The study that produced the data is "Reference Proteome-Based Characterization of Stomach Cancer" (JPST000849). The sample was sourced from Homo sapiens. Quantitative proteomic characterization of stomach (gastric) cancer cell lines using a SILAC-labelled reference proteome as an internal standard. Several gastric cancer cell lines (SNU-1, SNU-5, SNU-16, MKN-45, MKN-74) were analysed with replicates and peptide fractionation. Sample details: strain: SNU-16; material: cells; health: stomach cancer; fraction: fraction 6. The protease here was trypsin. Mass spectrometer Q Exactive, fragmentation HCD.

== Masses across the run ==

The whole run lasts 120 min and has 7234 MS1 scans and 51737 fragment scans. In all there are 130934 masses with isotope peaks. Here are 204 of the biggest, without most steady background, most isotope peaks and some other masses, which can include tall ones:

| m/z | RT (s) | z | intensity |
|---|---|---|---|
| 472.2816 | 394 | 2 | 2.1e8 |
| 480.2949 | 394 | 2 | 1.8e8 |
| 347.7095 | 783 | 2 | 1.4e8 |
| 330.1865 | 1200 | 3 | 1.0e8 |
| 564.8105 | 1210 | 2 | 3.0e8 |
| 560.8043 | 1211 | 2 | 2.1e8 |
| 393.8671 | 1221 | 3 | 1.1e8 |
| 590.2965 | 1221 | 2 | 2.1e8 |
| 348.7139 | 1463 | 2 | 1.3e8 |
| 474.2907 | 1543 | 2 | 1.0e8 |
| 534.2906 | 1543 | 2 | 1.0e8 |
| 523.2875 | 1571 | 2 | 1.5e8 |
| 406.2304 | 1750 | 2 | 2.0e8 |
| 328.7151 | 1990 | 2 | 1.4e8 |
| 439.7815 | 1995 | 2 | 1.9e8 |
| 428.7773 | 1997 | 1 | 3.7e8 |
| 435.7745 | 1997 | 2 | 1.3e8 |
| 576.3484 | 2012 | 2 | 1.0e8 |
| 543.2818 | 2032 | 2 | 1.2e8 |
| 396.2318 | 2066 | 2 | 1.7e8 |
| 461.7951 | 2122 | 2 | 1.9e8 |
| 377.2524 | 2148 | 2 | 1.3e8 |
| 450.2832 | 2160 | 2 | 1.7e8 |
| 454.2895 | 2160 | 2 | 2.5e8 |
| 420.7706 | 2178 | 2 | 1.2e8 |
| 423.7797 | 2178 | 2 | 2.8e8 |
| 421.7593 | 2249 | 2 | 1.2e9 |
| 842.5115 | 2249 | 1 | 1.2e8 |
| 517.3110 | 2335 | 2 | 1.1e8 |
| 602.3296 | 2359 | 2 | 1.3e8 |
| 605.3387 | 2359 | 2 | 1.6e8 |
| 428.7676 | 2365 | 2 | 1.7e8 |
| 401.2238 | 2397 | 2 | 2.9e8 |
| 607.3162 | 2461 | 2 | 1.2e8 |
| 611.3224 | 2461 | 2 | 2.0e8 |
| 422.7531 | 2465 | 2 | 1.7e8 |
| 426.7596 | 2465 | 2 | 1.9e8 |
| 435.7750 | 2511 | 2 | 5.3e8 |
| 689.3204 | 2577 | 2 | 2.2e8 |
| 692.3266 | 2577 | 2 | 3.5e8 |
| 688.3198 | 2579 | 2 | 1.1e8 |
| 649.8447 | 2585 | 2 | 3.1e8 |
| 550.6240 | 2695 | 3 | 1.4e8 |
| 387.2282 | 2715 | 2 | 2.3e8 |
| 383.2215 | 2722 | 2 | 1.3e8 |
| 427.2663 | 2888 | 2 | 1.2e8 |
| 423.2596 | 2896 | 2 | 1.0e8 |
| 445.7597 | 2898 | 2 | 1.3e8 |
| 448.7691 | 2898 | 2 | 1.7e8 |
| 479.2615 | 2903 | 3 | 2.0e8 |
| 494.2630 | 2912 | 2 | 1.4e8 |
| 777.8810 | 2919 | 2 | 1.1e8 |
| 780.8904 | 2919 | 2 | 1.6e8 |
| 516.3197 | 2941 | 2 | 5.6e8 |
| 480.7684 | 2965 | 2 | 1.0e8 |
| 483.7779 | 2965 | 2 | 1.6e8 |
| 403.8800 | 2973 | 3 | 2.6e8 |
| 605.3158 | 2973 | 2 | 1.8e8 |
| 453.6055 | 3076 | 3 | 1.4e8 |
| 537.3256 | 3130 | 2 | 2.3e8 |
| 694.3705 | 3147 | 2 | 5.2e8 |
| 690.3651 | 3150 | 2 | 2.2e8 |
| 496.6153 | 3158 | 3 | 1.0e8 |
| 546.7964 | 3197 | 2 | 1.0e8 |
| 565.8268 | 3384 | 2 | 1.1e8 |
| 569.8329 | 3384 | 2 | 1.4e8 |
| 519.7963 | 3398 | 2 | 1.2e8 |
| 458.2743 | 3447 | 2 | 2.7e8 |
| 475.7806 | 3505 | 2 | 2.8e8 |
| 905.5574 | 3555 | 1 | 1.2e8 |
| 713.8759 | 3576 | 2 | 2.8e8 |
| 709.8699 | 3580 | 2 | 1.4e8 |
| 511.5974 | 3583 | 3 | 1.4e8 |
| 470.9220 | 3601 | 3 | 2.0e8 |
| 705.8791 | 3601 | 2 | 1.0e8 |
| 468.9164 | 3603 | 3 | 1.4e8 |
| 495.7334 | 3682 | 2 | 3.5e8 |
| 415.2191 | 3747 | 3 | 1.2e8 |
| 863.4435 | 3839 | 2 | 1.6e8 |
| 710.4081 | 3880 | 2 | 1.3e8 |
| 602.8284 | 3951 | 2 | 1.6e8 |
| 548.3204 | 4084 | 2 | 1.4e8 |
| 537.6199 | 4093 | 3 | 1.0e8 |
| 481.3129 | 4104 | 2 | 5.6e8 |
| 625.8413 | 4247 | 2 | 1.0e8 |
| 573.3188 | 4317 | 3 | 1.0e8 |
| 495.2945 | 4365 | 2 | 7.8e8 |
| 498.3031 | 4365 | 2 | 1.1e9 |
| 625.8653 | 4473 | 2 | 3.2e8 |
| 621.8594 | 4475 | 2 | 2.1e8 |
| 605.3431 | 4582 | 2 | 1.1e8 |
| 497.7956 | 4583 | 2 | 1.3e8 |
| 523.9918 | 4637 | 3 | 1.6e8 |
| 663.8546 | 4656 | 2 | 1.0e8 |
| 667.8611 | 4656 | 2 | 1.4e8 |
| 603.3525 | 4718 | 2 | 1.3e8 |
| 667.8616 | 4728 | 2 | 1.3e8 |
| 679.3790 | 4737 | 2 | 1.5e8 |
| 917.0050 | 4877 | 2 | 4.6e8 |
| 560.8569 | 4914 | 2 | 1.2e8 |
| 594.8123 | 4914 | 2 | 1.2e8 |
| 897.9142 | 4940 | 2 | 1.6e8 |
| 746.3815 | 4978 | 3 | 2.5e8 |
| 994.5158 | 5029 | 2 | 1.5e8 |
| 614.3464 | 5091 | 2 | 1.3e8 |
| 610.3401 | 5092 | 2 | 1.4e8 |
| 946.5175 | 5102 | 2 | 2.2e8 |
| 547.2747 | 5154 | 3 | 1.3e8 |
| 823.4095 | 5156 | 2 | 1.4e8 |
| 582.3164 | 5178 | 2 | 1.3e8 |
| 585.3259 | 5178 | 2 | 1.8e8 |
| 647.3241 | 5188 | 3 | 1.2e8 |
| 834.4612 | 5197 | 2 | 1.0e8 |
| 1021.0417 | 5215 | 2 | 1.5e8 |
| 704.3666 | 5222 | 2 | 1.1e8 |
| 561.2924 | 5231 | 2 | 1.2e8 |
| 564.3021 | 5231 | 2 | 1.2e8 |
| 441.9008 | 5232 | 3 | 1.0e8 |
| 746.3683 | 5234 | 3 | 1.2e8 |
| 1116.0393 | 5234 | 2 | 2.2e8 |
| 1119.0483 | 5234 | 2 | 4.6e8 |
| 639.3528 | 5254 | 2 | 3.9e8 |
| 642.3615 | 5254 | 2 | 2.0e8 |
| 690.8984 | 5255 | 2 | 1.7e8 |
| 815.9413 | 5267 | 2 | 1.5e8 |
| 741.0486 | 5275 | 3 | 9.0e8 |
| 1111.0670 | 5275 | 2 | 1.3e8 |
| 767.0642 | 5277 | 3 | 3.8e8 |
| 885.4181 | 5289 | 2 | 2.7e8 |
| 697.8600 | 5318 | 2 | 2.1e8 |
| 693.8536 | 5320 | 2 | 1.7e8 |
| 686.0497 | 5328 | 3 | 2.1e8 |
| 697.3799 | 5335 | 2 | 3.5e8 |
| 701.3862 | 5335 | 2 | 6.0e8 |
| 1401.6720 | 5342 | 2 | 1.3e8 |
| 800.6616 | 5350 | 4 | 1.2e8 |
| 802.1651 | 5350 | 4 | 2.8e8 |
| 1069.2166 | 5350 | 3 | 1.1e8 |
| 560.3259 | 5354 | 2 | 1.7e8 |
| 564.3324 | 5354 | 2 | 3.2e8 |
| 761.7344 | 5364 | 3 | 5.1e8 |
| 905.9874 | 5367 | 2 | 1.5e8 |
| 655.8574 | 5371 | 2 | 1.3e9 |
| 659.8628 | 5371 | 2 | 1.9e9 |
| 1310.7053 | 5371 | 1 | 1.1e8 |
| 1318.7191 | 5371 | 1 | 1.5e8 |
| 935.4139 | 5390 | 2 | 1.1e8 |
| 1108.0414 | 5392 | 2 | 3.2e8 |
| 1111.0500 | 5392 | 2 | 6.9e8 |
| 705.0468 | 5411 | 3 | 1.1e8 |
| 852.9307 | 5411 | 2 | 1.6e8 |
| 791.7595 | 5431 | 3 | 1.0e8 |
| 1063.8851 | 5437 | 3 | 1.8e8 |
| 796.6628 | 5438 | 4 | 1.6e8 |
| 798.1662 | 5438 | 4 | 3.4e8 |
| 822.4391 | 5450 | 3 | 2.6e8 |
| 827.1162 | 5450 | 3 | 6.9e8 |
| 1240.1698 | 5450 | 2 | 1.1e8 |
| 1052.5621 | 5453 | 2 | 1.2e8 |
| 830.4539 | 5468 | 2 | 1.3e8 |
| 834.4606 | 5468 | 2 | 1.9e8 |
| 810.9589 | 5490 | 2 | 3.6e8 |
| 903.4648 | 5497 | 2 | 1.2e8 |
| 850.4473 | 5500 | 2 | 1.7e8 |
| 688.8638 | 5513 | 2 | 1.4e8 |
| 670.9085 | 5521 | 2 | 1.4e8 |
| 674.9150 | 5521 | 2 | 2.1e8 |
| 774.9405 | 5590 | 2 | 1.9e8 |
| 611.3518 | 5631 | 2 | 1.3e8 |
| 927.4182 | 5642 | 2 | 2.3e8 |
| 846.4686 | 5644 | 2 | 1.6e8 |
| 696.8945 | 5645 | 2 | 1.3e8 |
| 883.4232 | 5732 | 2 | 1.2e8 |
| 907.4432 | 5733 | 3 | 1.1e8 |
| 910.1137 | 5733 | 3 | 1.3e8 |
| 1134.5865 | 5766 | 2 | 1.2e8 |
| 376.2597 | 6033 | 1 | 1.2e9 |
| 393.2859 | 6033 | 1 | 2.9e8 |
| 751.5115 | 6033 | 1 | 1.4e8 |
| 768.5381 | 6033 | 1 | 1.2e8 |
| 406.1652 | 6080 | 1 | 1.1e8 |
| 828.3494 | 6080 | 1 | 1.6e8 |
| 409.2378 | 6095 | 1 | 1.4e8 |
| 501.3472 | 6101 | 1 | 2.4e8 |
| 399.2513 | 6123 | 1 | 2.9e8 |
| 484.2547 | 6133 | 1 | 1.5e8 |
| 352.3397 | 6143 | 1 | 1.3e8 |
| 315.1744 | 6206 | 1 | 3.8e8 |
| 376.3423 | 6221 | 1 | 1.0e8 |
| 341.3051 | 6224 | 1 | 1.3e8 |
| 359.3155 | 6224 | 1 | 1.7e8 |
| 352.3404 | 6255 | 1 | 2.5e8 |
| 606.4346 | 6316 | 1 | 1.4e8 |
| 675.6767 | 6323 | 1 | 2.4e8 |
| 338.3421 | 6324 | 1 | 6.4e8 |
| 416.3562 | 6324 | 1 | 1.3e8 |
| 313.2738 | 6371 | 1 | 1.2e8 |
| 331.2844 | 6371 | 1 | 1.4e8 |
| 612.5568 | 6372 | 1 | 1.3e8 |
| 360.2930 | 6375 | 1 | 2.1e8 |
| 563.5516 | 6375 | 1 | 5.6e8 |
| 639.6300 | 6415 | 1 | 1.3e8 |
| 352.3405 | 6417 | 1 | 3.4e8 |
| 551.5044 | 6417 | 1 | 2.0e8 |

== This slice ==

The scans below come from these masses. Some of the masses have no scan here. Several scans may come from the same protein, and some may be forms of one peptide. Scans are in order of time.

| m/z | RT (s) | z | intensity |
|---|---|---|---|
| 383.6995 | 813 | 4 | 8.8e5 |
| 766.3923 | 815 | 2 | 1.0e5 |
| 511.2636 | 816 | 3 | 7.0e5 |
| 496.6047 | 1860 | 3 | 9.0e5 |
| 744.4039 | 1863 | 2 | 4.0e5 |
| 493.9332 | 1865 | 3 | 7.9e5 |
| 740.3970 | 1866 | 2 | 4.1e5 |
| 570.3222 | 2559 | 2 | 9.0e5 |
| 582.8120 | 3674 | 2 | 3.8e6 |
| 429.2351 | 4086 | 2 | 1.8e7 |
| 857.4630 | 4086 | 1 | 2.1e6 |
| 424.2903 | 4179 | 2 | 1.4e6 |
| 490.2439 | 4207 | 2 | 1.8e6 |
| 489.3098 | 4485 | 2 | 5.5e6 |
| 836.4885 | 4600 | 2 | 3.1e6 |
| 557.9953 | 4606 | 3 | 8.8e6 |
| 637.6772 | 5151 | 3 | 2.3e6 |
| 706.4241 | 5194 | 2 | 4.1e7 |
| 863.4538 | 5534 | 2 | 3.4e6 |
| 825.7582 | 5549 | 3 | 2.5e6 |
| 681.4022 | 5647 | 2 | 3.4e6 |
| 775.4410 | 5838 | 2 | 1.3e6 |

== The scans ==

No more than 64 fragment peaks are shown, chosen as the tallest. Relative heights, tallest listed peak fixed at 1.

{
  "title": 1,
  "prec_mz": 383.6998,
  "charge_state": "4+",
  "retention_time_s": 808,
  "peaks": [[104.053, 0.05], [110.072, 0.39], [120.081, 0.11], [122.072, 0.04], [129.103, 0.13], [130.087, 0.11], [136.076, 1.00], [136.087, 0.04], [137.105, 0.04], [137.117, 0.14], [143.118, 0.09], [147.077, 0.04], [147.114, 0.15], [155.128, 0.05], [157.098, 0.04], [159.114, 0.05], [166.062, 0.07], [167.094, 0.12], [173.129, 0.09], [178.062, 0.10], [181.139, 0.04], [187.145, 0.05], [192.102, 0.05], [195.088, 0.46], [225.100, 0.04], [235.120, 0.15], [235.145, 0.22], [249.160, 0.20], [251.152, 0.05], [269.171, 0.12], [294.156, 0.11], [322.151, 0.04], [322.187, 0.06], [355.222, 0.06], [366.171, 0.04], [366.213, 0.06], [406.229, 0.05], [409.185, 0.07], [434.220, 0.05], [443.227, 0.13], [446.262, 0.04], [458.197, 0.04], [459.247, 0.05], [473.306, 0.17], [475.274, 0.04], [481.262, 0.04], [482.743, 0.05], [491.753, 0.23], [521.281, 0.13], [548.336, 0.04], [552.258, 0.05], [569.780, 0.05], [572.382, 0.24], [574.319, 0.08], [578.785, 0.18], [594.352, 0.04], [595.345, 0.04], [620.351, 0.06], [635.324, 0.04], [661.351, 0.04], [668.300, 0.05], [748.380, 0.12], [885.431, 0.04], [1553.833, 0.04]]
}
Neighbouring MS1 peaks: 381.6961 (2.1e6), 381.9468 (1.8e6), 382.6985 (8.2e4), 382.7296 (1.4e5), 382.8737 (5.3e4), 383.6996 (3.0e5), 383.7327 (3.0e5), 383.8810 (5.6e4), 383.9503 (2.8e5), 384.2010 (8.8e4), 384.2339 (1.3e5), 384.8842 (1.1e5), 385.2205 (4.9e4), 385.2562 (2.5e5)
What each peak is: 155.128 is y1 | 269.171 is y2 | 406.229 is y3 | 574.319 is y5 | 661.351 is y6 | 748.380 is y7 | 885.431 is y8 | 443.227 is y8^2+ | 491.753 is y9^2+ | 578.785 is y11^2+ | 635.324 is y12^2+ | 137.117 is y1-18 | 434.220 is y8-18^2+ | 482.743 is y9-18^2+ | 569.780 is y11-18^2+ | 235.145 is a2 | 225.100 is internal HS | 235.120 is internal PH | 322.151 is internal SPH | 409.185 is internal SSPH | 110.072 is H immonium | 136.076 is Y immonium
Sequence: VYISSPHSSPAHNK[+8.0142]
Est. probability: 99%

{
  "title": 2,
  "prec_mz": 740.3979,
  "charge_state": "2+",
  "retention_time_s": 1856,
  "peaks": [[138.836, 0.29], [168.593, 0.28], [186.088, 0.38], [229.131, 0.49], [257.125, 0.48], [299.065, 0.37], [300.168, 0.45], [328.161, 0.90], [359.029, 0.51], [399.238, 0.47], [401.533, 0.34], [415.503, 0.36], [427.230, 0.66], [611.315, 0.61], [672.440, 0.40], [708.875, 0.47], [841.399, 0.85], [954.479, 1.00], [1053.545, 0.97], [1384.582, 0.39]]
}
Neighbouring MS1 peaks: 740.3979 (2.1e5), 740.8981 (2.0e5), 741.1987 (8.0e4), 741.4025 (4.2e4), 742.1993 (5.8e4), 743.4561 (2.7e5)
What each peak is: 611.315 is y5 | 841.399 is y7 | 954.479 is y8 | 1053.545 is y9 | 186.088 is b3 | 257.125 is b4 | 328.161 is b5 | 427.230 is b6 | 229.131 is a4 | 300.168 is a5 | 399.238 is a6
Sequence: AGGAAVVITEPEHTK
Est. probability: 99%

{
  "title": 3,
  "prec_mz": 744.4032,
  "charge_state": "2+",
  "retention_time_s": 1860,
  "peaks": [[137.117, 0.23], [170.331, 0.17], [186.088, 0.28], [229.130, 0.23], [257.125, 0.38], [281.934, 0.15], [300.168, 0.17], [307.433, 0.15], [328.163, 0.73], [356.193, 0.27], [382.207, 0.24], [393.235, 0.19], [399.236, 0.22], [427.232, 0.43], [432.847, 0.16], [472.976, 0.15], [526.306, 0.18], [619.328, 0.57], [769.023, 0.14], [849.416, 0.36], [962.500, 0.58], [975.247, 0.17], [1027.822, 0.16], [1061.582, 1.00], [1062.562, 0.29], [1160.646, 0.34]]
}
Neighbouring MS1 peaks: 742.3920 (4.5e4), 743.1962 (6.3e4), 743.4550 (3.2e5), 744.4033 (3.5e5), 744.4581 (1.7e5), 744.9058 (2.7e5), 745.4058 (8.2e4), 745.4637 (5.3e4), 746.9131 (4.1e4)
Against scan 2, the neutral mass is about 8.01 Da heavier. Shared peaks include scan 2's b3, b4, b5 and b6. Moved by the same mass: scan 2's y5 to 619.328, y7 to 849.416, y8 to 962.500.
What each peak is: 393.235 is y3 | 619.328 is y5 | 849.416 is y7 | 962.500 is y8 | 1061.582 is y9 | 1160.646 is y10 | 186.088 is b3 | 257.125 is b4 | 328.163 is b5 | 427.232 is b6 | 526.306 is b7 | 137.117 is y1-18 | 229.130 is a4 | 300.168 is a5 | 399.236 is a6
Sequence: AGGAAVVITEPEHTK[+8.0142]
Est. probability: 99%

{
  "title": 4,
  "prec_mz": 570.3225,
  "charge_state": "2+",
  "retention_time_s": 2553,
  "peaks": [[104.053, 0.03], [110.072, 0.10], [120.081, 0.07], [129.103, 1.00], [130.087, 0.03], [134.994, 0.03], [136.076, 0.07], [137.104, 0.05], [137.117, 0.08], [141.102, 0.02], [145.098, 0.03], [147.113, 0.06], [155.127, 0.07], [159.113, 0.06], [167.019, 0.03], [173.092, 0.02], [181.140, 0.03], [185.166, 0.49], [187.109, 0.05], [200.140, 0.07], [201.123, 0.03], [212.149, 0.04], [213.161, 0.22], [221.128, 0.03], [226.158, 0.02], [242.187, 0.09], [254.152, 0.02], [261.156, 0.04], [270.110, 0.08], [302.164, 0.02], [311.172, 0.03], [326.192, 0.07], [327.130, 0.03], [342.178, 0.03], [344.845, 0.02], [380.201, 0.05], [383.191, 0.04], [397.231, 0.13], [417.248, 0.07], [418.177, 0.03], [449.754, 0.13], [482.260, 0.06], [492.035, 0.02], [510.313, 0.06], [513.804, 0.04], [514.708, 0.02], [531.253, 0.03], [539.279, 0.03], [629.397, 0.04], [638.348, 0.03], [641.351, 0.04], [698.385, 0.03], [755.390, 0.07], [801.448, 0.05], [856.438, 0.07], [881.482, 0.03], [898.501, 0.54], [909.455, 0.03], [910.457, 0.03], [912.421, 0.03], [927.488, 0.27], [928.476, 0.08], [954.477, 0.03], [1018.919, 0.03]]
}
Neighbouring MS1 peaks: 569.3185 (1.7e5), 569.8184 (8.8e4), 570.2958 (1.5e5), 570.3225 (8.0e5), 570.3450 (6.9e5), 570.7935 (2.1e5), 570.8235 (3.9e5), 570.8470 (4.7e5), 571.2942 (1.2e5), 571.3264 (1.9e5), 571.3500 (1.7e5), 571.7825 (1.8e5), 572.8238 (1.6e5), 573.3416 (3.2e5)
What each peak is: 155.127 is y1 | 212.149 is y2 | 326.192 is y3 | 397.231 is y4 | 510.313 is y5 | 641.351 is y6 | 755.390 is y7 | 856.438 is y8 | 927.488 is y9 | 213.161 is b2 | 928.476 is b9 | 137.117 is y1-18 | 380.201 is y4-17 | 909.455 is y9-18 | 910.457 is y9-17 | 482.260 is b5-17 | 185.166 is a2 | 418.177 is internal ATNM | 104.053 is M immonium
Sequence: LVATNMIANGK[+8.0142]
Est. probability: 99%

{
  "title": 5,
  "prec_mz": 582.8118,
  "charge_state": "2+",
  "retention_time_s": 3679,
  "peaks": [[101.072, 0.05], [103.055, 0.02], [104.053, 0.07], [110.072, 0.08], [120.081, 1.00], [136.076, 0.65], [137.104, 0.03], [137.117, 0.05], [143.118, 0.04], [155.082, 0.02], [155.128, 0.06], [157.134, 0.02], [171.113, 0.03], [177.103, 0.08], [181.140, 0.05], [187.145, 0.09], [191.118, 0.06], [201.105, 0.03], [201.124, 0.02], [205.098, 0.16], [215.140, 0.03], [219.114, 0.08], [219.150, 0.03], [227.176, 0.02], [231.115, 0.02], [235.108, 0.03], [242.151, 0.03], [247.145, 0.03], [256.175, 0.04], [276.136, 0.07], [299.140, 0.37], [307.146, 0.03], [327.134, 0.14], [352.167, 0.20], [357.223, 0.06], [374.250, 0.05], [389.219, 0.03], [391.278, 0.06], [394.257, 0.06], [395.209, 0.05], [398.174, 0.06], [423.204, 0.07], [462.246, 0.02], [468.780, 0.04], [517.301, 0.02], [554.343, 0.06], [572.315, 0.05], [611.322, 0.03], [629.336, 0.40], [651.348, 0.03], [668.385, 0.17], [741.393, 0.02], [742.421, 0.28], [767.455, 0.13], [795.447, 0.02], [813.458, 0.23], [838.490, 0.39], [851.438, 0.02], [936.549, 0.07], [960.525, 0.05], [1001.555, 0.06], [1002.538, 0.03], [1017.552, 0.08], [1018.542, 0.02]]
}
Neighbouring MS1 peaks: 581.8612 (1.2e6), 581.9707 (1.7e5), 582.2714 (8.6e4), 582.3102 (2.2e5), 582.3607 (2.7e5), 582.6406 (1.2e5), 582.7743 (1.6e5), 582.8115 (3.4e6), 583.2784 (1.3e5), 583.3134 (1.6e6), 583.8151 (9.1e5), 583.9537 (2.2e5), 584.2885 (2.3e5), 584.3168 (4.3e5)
What each peak is: 155.128 is y1 | 256.175 is y2 | 357.223 is y3 | 572.315 is y5 | 629.336 is y6 | 742.421 is y7 | 813.458 is y8 | 960.525 is y9 | 1017.552 is y10 | 205.098 is b2 | 352.167 is b3 | 423.204 is b4 | 137.117 is y1-18 | 611.322 is y6-18 | 795.447 is y8-18 | 177.103 is a2 | 395.209 is a4 | 143.118 is internal IG-28 | 171.113 is internal IG | 191.118 is internal FA-28 | 219.114 is internal FA | 242.151 is internal AIG | 276.136 is internal GFA | 389.219 is internal GFAI | 101.072 is Q immonium | 120.081 is F immonium
Sequence: FGFAIGSQTTK[+8.0142]
Est. probability: 99%

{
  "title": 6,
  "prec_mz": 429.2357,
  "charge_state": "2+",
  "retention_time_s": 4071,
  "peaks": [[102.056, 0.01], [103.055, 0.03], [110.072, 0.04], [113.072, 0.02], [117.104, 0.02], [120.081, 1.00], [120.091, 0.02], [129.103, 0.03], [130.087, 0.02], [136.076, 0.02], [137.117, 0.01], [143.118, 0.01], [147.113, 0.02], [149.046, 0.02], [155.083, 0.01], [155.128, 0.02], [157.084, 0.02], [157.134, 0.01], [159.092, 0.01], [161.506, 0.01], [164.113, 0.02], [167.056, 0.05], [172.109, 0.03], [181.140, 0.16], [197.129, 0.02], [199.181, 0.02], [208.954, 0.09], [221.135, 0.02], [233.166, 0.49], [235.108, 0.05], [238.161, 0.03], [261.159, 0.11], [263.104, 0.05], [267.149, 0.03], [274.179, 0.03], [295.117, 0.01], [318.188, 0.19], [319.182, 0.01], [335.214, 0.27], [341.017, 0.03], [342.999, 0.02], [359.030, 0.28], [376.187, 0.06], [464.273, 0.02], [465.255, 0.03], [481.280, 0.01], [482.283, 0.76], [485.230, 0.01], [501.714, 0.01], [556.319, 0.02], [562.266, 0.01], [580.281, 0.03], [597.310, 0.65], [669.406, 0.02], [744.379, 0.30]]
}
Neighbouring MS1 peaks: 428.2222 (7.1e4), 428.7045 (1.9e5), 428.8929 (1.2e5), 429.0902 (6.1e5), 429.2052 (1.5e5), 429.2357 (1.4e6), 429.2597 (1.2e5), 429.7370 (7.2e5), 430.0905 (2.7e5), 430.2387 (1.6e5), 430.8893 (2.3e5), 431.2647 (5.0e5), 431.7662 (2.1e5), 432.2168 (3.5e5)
What each peak is: 181.140 is y1 | 238.161 is y2 | 335.214 is y3 | 482.283 is y4 | 597.310 is y5 | 744.379 is y6 | 261.159 is b2 | 376.187 is b3 | 164.113 is y1-17 | 221.135 is y2-17 | 318.188 is y3-17 | 464.273 is y4-18 | 465.255 is y4-17 | 580.281 is y5-17 | 233.166 is a2 | 155.083 is internal PG | 235.108 is internal FD-28 | 263.104 is internal FD | 120.081 is F immonium
Sequence: LFDFPGR[+6.0201]
Est. probability: 99%

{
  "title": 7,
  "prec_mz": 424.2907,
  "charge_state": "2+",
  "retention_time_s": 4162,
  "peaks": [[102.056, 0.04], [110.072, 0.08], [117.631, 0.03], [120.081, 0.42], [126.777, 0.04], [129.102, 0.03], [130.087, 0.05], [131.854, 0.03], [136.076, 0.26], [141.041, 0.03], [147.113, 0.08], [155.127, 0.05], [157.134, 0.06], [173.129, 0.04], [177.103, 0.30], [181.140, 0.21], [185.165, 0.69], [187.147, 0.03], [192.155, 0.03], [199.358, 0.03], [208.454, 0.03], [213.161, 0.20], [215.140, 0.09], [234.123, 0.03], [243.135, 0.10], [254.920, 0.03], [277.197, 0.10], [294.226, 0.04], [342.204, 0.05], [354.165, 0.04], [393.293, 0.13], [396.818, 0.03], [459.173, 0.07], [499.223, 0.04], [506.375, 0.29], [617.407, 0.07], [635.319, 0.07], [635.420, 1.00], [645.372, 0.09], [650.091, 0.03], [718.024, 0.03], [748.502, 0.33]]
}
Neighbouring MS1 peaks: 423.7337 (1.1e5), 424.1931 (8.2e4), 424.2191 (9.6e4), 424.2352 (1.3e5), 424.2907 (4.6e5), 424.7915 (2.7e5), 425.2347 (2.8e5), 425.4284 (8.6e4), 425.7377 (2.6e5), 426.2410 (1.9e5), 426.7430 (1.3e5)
What each peak is: 181.140 is y1 | 294.226 is y2 | 393.293 is y3 | 506.375 is y4 | 635.420 is y5 | 748.502 is y6 | 213.161 is b2 | 342.204 is b3 | 277.197 is y2-17 | 617.407 is y5-18 | 185.165 is a2 | 215.140 is internal LE-28 | 243.135 is internal LE | 102.056 is E immonium
Sequence: VLELVLR[+6.0201]
Est. probability: 99%

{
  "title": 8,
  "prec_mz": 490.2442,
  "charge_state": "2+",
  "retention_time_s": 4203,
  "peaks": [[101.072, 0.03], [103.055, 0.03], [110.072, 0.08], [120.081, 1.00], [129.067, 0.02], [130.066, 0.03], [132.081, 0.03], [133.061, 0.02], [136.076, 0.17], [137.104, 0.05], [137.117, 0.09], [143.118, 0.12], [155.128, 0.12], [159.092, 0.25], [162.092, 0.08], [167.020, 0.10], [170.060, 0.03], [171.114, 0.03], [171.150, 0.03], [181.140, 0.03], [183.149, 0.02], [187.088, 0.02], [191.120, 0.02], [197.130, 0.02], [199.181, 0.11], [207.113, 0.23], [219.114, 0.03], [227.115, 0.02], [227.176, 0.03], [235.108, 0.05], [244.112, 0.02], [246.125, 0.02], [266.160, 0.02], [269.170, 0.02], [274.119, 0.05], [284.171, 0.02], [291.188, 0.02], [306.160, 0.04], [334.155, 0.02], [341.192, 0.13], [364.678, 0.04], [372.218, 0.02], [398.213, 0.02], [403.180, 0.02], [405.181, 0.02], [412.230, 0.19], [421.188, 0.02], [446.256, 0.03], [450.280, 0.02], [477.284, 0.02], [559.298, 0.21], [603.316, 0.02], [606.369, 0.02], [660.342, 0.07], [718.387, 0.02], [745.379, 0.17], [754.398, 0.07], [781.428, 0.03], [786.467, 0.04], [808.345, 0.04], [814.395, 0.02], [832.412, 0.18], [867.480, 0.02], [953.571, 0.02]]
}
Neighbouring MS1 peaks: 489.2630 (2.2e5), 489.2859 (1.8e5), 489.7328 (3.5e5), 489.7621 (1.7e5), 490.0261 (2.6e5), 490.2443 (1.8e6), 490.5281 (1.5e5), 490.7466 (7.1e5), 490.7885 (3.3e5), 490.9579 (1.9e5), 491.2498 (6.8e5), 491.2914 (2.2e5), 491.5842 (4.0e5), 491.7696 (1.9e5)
What each peak is: 155.128 is y1 | 284.171 is y2 | 341.192 is y3 | 412.230 is y4 | 559.298 is y5 | 745.379 is y6 | 832.412 is y7 | 235.108 is b2 | 421.188 is b3 | 137.117 is y1-18 | 266.160 is y2-18 | 364.678 is y6-17^2+ | 814.395 is y7-18 | 403.180 is b3-18 | 207.113 is a2 | 101.072 is internal AG-28 | 129.067 is internal AG | 191.120 is internal FA-28 | 219.114 is internal FA | 246.125 is internal SW-28 | 274.119 is internal SW | 306.160 is internal WF-28 | 334.155 is internal WF | 405.181 is internal FAGE | 120.081 is F immonium | 159.092 is W immonium
Sequence: FSWFAGEK[+8.0142]
Est. probability: 99%

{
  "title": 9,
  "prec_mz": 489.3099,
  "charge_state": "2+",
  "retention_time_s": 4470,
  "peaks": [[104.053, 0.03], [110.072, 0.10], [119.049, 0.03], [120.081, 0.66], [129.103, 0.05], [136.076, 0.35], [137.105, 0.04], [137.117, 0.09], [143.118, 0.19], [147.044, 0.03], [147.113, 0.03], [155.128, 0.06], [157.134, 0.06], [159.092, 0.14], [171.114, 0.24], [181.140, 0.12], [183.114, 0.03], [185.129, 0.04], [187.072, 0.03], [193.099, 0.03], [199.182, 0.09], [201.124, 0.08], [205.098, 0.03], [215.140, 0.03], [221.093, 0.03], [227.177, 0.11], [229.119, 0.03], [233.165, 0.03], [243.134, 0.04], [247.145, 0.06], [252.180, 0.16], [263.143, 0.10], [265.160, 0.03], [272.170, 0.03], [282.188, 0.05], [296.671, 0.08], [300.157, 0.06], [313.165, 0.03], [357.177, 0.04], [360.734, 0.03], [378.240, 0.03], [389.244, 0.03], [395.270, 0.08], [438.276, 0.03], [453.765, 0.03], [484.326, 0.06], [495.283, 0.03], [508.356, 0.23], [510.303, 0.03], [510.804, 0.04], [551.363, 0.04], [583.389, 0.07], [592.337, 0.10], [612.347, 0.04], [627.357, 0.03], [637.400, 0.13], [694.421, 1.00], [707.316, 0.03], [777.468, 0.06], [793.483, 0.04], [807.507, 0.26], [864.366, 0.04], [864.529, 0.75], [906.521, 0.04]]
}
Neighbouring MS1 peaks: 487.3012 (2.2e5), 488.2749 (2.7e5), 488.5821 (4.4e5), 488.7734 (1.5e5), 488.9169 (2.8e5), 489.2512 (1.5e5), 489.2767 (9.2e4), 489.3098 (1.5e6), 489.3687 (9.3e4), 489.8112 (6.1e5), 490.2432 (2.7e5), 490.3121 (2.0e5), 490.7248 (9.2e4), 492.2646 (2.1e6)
What each peak is: 181.140 is y1 | 282.188 is y2 | 395.270 is y3 | 508.356 is y4 | 637.400 is y5 | 694.421 is y6 | 807.507 is y7 | 864.529 is y8 | 171.114 is b2 | 265.160 is y2-17 | 143.118 is a2 | 187.072 is internal GE | 199.182 is internal LI-28 | 215.140 is internal IT | 227.177 is internal LI | 243.134 is internal EL | 300.157 is internal IGE | 357.177 is internal GIGE
Sequence: IGIGELITR[+6.0201]
Est. probability: 99%

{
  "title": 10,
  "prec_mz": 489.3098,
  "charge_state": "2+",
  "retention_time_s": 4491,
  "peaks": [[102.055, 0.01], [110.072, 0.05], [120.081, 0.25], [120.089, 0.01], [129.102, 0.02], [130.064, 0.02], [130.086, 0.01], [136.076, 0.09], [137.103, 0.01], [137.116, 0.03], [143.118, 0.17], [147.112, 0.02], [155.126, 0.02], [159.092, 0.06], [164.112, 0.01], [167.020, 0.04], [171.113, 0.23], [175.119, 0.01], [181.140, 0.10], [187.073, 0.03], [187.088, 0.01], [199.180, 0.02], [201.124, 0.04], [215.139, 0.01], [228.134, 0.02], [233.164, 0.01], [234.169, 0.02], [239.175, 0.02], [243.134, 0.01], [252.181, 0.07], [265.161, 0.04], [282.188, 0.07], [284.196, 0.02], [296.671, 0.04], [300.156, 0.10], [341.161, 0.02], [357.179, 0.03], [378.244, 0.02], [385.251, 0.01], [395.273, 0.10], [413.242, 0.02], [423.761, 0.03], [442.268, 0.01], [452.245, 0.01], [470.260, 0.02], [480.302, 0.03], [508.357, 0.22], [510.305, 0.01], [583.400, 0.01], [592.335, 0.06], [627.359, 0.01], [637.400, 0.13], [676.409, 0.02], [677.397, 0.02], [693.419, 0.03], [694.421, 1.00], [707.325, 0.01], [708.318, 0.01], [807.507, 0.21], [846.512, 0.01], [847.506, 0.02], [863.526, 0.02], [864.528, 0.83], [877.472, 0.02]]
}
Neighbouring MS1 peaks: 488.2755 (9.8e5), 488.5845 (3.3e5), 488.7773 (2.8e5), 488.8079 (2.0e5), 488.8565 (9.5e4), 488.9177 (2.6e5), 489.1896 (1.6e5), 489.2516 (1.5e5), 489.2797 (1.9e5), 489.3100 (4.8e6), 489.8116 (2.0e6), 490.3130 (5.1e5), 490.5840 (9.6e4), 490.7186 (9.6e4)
The same precursor as scan 9 and at about the same time. The peaks in common include that scan's y1, y2, y3, y4, y5, y6, y7 and y8.
What each peak is: 181.140 is y1 | 282.188 is y2 | 395.273 is y3 | 508.357 is y4 | 637.400 is y5 | 694.421 is y6 | 807.507 is y7 | 864.528 is y8 | 171.113 is b2 | 284.196 is b3 | 470.260 is b5 | 164.112 is y1-17 | 265.161 is y2-17 | 378.244 is y3-17 | 676.409 is y6-18 | 677.397 is y6-17 | 846.512 is y8-18 | 847.506 is y8-17 | 423.761 is y8-18^2+ | 143.118 is a2 | 442.268 is a5 | 480.302 is p-18^2+ | 187.073 is internal GE | 215.139 is internal IT | 228.134 is internal GIG | 243.134 is internal EL | 300.156 is internal IGE | 357.179 is internal GIGE | 413.242 is internal IGEL | 102.055 is E immonium
Sequence: IGIGELITR[+6.0201]
Est. probability: 99%

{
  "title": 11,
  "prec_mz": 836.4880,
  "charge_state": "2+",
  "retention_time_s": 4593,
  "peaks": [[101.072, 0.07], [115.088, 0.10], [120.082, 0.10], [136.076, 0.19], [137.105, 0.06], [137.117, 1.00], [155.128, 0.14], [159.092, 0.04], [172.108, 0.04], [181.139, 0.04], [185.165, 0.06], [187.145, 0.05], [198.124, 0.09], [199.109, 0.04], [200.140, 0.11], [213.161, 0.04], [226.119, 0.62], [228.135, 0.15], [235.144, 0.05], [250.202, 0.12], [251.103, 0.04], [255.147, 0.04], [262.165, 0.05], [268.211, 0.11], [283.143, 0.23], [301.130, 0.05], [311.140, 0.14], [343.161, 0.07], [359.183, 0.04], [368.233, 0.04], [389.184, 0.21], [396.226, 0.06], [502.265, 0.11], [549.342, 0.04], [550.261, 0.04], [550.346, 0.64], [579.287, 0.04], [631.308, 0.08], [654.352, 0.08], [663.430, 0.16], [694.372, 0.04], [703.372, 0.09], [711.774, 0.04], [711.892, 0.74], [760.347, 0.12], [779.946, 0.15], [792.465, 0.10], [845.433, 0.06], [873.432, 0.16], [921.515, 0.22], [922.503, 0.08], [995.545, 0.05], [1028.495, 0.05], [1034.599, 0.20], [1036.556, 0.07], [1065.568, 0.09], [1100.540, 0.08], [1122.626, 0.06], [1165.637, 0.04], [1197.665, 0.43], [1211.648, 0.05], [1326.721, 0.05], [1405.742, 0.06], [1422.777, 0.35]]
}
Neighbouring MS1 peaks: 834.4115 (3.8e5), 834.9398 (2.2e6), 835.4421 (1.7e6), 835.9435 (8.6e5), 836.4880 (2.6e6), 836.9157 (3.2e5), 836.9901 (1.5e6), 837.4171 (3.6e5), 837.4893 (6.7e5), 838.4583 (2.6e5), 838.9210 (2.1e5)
What each peak is: 155.128 is y1 | 268.211 is y2 | 550.346 is y5 | 663.430 is y6 | 792.465 is y7 | 921.515 is y8 | 1034.599 is y9 | 1197.665 is y10 | 1422.777 is y12 | 711.892 is y12^2+ | 779.946 is y13^2+ | 250.202 is b2 | 1122.626 is b9 | 137.117 is y1-18 | 1405.742 is y12-17 | 703.372 is y12-17^2+ | 694.372 is b12-17^2+ | 198.124 is internal PQ-28 | 226.119 is internal PQ | 283.143 is internal PGQ | 389.184 is internal PQY | 396.226 is internal LPGQ | 502.265 is internal PQYL | 631.308 is internal PQYLE | 101.072 is Q immonium | 136.076 is Y immonium
Sequence: LK[+8.0142]PQYLEELPGQLK[+8.0142]
Est. probability: 99%

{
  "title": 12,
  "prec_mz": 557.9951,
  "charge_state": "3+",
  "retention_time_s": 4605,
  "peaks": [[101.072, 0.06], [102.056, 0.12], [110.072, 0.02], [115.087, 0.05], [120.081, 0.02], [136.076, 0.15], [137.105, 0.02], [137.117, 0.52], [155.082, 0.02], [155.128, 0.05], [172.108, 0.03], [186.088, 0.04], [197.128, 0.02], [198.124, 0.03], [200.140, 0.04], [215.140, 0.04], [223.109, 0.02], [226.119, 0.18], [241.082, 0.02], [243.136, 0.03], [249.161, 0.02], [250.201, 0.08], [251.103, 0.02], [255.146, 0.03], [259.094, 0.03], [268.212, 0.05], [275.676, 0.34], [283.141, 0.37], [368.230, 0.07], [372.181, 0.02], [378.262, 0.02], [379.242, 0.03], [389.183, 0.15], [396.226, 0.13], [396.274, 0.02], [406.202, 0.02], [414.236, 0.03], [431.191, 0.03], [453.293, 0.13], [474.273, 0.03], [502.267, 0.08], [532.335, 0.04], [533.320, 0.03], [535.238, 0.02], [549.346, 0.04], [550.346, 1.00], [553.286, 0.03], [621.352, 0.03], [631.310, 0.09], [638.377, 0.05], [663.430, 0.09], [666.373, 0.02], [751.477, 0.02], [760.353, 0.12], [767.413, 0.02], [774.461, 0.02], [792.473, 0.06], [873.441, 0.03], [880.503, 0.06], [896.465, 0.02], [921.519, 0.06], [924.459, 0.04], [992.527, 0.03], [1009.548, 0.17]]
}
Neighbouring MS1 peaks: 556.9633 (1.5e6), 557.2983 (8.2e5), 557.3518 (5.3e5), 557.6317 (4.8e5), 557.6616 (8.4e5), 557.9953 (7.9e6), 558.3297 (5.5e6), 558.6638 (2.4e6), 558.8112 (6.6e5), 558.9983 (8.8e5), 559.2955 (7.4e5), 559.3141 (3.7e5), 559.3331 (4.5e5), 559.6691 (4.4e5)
Same neutral mass as scan 11, in a different charge state and at about the same time. Shared peaks include that scan's b2, y1, y2, y5, y6, y7 and y8.
What each peak is: 155.128 is y1 | 268.212 is y2 | 396.274 is y3 | 453.293 is y4 | 550.346 is y5 | 275.676 is y5^2+ | 663.430 is y6 | 792.473 is y7 | 921.519 is y8 | 250.201 is b2 | 638.377 is b5 | 880.503 is b7 | 1009.548 is b8 | 137.117 is y1-18 | 378.262 is y3-18 | 379.242 is y3-17 | 533.320 is y5-17 | 774.461 is y7-18 | 621.352 is b5-17 | 992.527 is b8-17 | 155.082 is internal PG | 186.088 is internal GQ | 198.124 is internal PQ-28 | 215.140 is internal LE-28 | 226.119 is internal PQ | 241.082 is internal EE-18 | 243.136 is internal LE | 259.094 is internal EE | 283.141 is internal PGQ | 372.181 is internal LEE | 389.183 is internal PQY | 396.226 is internal LPGQ | 502.267 is internal PQYL | 535.238 is internal YLEE | 631.310 is internal PQYLE | 760.353 is internal PQYLEE | 101.072 is Q immonium | 102.056 is E immonium | 136.076 is Y immonium
Sequence: LK[+8.0142]PQYLEELPGQLK[+8.0142]
Est. probability: 99%

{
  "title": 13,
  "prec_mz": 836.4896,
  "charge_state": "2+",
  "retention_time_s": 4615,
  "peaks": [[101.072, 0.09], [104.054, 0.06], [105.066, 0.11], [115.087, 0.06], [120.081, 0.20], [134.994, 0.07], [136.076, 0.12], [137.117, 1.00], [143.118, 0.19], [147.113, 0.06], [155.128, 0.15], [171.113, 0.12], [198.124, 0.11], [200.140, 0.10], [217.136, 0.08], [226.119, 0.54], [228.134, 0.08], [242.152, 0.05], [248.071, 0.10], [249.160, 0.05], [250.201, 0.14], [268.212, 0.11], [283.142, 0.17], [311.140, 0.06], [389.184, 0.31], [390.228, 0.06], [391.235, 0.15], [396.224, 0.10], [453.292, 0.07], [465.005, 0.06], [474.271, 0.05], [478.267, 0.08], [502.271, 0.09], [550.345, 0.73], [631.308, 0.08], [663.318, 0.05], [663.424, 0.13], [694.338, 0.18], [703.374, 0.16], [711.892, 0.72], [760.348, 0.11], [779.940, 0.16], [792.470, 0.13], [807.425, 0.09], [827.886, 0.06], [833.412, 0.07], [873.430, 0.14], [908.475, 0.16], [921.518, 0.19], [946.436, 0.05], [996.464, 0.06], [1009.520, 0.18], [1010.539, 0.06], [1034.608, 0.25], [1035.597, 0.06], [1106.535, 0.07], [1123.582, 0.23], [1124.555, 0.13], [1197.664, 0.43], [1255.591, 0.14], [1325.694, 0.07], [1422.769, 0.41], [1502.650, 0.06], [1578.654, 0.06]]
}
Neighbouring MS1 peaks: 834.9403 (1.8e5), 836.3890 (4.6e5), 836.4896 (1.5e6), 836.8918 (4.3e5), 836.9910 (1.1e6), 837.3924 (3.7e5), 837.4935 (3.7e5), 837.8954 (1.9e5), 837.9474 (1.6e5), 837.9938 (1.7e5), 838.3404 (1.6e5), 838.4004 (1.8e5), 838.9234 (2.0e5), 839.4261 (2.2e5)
The same neutral mass as scan 12, at another charge and at about the same time. Shared peaks include that scan's b2, y1, y2, y4, y5, y6, y7 and y8.
What each peak is: 155.128 is y1 | 268.212 is y2 | 453.292 is y4 | 550.345 is y5 | 663.424 is y6 | 792.470 is y7 | 921.518 is y8 | 1034.608 is y9 | 1197.664 is y10 | 1422.769 is y12 | 711.892 is y12^2+ | 779.940 is y13^2+ | 250.201 is b2 | 137.117 is y1-18 | 703.374 is y12-17^2+ | 283.142 is internal PGQ | 389.184 is internal PQY | 396.224 is internal LPGQ | 502.271 is internal PQYL | 631.308 is internal PQYLE | 760.348 is internal PQYLEE | 101.072 is Q immonium | 136.076 is Y immonium
Sequence: LK[+8.0142]PQYLEELPGQLK[+8.0142]
Est. probability: 99%

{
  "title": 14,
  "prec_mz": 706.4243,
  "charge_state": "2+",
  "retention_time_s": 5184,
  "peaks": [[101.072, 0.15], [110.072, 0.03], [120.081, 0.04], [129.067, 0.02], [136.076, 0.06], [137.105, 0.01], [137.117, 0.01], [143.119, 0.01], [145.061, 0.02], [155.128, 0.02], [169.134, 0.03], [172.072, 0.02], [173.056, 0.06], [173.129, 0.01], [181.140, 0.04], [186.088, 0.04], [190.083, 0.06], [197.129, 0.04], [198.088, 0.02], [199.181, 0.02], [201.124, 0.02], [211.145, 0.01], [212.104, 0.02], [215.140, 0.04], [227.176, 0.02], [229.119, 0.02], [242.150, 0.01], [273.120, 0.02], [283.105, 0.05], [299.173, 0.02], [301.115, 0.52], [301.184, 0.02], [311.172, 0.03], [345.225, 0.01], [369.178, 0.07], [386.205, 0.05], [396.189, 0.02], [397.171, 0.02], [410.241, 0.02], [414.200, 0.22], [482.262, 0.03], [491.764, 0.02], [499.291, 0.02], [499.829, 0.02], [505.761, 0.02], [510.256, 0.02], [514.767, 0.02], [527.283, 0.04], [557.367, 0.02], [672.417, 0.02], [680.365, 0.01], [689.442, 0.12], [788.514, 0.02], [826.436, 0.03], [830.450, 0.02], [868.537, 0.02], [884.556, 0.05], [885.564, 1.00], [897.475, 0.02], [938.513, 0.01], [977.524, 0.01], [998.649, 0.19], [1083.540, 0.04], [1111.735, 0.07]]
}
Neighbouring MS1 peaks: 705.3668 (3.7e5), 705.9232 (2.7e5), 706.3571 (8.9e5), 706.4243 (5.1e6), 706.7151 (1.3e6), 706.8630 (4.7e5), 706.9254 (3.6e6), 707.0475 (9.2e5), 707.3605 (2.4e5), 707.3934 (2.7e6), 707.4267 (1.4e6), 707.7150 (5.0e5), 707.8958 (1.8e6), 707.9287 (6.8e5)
What each peak is: 181.140 is y1 | 689.442 is y6 | 345.225 is y6^2+ | 788.514 is y7 | 885.564 is y8 | 998.649 is y9 | 499.829 is y9^2+ | 1111.735 is y10 | 173.056 is b2 | 301.115 is b3 | 414.200 is b4 | 527.283 is b5 | 672.417 is y6-17 | 868.537 is y8-17 | 283.105 is b3-18 | 396.189 is b4-18 | 397.171 is b4-17 | 510.256 is b5-17 | 145.061 is a2 | 273.120 is a3 | 386.205 is a4 | 499.291 is a5 | 169.134 is internal PV-28 | 186.088 is internal GQ | 197.129 is internal PV | 199.181 is internal IL-28 | 211.145 is internal LP | 212.104 is internal PN | 227.176 is internal IL | 242.150 is internal QI | 299.173 is internal GQI | 311.172 is internal VPN | 410.241 is internal VPNV | 101.072 is Q immonium
Sequence: DGQILPVPNVVVR[+6.0201]
Est. probability: 99%

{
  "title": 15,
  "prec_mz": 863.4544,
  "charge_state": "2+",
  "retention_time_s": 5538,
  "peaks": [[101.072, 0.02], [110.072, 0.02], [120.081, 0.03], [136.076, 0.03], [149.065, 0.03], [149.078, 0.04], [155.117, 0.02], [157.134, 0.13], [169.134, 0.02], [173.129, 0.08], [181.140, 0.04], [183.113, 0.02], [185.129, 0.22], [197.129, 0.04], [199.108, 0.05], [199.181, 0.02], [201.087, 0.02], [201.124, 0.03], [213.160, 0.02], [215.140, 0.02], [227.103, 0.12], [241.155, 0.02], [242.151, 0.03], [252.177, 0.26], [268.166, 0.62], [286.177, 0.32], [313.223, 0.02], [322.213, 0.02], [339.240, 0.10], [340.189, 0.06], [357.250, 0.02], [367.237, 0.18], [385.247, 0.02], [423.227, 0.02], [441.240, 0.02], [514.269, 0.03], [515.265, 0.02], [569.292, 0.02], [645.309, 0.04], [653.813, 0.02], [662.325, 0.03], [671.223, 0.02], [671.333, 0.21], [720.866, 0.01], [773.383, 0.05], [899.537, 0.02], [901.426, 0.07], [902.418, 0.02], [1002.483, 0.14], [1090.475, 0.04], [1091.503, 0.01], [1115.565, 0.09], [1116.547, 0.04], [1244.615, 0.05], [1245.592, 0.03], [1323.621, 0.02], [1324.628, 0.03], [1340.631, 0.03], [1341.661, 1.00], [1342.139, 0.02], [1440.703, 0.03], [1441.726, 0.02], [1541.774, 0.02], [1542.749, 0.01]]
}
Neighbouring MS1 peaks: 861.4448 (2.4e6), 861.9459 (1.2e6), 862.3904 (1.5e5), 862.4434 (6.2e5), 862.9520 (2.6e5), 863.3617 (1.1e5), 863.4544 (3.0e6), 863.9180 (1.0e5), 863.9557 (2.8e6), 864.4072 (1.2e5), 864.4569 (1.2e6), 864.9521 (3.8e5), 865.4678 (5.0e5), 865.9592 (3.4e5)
What each peak is: 181.140 is y1 | 252.177 is y2 | 514.269 is y4 | 645.309 is y5 | 901.426 is y7 | 1002.483 is y8 | 1115.565 is y9 | 1244.615 is y10 | 1341.661 is y11 | 671.333 is y11^2+ | 720.866 is y12^2+ | 1541.774 is y13 | 185.129 is b2 | 286.177 is b3 | 385.247 is b4 | 1324.628 is y11-17 | 662.325 is y11-18^2+ | 268.166 is b3-18 | 367.237 is b4-18 | 157.134 is a2 | 357.250 is a4 | 169.134 is internal VP-28 | 173.129 is internal TV-28 | 183.113 is internal TV-18 | 197.129 is internal VP | 199.108 is internal PE-28 | 201.124 is internal TV | 215.140 is internal LT | 227.103 is internal PE | 340.189 is internal PEL | 569.292 is internal PELTQ | 101.072 is Q immonium | 120.081 is F immonium
Sequence: ALTVPELTQQMFDAR[+6.0201]
Est. probability: 99%

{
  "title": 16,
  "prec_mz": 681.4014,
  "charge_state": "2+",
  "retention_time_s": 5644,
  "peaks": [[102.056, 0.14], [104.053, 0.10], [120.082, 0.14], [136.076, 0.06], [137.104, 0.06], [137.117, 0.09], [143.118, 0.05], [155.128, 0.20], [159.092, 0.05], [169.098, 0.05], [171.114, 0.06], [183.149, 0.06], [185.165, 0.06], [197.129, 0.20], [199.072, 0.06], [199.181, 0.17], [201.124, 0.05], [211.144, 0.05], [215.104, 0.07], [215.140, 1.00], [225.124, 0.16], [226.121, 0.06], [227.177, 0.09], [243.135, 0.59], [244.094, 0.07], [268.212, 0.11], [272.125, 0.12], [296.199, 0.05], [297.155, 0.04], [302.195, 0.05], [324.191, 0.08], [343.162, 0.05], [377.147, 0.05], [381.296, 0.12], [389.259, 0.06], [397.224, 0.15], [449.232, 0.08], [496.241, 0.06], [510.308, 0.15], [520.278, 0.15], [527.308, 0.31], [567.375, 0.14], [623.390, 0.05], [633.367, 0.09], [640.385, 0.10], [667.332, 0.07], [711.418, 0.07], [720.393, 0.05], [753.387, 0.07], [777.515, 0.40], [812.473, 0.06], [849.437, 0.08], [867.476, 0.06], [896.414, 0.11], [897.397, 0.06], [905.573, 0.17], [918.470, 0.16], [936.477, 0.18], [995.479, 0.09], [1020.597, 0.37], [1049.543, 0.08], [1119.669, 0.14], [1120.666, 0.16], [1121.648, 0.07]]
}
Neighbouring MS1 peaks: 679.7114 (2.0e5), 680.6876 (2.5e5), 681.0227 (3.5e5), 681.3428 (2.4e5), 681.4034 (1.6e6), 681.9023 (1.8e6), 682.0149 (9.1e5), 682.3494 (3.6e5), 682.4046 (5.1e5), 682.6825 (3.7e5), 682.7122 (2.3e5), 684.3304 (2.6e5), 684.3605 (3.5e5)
What each peak is: 155.128 is y1 | 268.212 is y2 | 381.296 is y3 | 567.375 is y4 | 777.515 is y6 | 389.259 is y6^2+ | 905.573 is y8 | 1020.597 is y9 | 1119.669 is y10 | 243.135 is b2 | 137.117 is y1-18 | 225.124 is b2-18 | 324.191 is b3-18 | 496.241 is b5-18 | 102.056 is a1 | 215.140 is a2 | 169.098 is internal AP | 183.149 is internal PL-28 | 199.181 is internal LL-28 | 211.144 is internal PL | 215.104 is internal VD | 226.121 is internal GAP | 227.177 is internal LL | 244.094 is internal DGA | 272.125 is internal VDG | 343.162 is internal VDGA | 397.224 is internal PLW | 510.308 is internal PLWL | 623.390 is internal PLWLL | 159.092 is W immonium | 1120.666 is y10 13C
Sequence: ELVDGAPLWLLK[+8.0142]
Est. probability: 99%

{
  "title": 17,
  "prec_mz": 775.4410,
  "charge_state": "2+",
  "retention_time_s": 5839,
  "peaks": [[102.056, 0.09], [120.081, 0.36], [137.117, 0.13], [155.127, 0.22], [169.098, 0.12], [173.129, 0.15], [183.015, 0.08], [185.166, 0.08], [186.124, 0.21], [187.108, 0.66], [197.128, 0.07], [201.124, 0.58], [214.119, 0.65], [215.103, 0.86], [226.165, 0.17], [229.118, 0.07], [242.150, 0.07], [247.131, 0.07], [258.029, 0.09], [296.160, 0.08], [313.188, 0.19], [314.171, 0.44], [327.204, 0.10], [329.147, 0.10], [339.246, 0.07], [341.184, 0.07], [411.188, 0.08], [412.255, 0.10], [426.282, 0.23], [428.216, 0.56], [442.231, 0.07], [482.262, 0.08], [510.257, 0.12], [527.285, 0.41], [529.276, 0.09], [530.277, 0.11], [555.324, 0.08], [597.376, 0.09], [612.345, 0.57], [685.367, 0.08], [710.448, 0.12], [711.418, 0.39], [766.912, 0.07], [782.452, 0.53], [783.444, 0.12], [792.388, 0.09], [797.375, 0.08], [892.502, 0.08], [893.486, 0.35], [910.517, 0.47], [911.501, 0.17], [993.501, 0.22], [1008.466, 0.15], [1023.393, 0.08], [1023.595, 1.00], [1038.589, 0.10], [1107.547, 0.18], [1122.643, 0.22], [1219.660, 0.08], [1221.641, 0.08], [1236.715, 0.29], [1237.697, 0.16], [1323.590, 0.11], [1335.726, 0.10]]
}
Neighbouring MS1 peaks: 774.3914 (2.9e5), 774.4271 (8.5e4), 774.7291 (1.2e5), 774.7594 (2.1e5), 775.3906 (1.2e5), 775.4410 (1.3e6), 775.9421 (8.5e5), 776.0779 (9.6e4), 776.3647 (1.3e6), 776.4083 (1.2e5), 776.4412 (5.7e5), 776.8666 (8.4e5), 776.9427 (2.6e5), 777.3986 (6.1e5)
What each peak is: 155.127 is y1 | 226.165 is y2 | 339.246 is y3 | 426.282 is y4 | 555.324 is y5 | 612.345 is y6 | 711.418 is y7 | 782.452 is y8 | 910.517 is y9 | 1023.595 is y10 | 1236.715 is y12 | 215.103 is b2 | 314.171 is b3 | 428.216 is b4 | 527.285 is b5 | 137.117 is y1-18 | 892.502 is y9-18 | 893.486 is y9-17 | 296.160 is b3-18 | 411.188 is b4-17 | 510.257 is b5-17 | 187.108 is a2 | 173.129 is internal SL-28 | 186.124 is internal VN-28 | 201.124 is internal SL | 214.119 is internal VN | 242.150 is internal LQ | 313.188 is internal VVN | 327.204 is internal NVL | 412.255 is internal VVNV | 102.056 is E immonium
Sequence: DVVNVLQAVGESLAK[+8.0142]
Est. probability: 99%

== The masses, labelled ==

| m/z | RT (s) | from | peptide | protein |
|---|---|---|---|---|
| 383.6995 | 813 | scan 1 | VYISSPHSSPAHNK[+8.0142] | WDR11 |
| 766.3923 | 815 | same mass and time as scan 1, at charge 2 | VYISSPHSSPAHNK[+8.0142] | WDR11 |
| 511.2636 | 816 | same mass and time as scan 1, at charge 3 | VYISSPHSSPAHNK[+8.0142] | WDR11 |
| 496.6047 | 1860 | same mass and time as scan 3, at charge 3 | AGGAAVVITEPEHTK[+8.0142] | RCC2 |
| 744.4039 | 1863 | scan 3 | AGGAAVVITEPEHTK[+8.0142] | RCC2 |
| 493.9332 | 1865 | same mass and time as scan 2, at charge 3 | AGGAAVVITEPEHTK | RCC2 |
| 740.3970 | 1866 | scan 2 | AGGAAVVITEPEHTK | RCC2 |
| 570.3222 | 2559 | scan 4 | LVATNMIANGK[+8.0142] | WDR11 |
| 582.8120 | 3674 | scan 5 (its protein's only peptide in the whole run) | FGFAIGSQTTK[+8.0142] | PCNP (rests on one peptide) |
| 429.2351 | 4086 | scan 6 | LFDFPGR[+6.0201] | RCC2 |
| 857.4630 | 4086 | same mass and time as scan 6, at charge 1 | LFDFPGR[+6.0201] | RCC2 |
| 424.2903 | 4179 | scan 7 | VLELVLR[+6.0201] | CLUH (or a close relative) |
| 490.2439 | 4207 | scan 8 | FSWFAGEK[+8.0142] | GSTM3 |
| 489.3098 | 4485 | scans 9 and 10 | IGIGELITR[+6.0201] | CLUH |
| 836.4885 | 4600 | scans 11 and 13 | LK[+8.0142]PQYLEELPGQLK[+8.0142] | GSTM3 |
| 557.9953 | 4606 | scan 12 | LK[+8.0142]PQYLEELPGQLK[+8.0142] | GSTM3 |
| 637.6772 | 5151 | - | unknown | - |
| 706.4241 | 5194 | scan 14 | DGQILPVPNVVVR[+6.0201] | RCC2 |
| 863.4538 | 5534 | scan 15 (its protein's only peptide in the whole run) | ALTVPELTQQMFDAR[+6.0201] | TUBB6 (rests on one peptide) |
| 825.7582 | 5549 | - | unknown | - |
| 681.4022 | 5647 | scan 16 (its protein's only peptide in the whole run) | ELVDGAPLWLLK[+8.0142] | FBXO2 (rests on one peptide) |
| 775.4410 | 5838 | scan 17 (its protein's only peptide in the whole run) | DVVNVLQAVGESLAK[+8.0142] | GCC2 (rests on one peptide) |

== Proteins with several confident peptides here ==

- Scans 1 and 4: 2 peptides of WD repeat-containing protein 11 (WDR11, Q9BZH6). These scans cover residues 201-214 and 1052-1062 of its 1224 residues.
- Scans 2, 3, 6 and 14: 3 peptides of Protein RCC2 (RCC2, Q9P258). These scans cover residues 78-92, 321-333 and 378-384 of its 522 residues.
- Scans 7, 9 and 10: 2 peptides of Clustered mitochondria protein homolog (CLUH, O75153). These scans cover residues 792-798 and 811-819 of its 1309 residues. 1 of the peptides could also come from a close relative.
- Scans 8, 11, 12 and 13: 2 peptides of Glutathione S-transferase Mu 3 (GSTM3, P21266). These scans cover residues 127-140 and 149-156 of its 225 residues.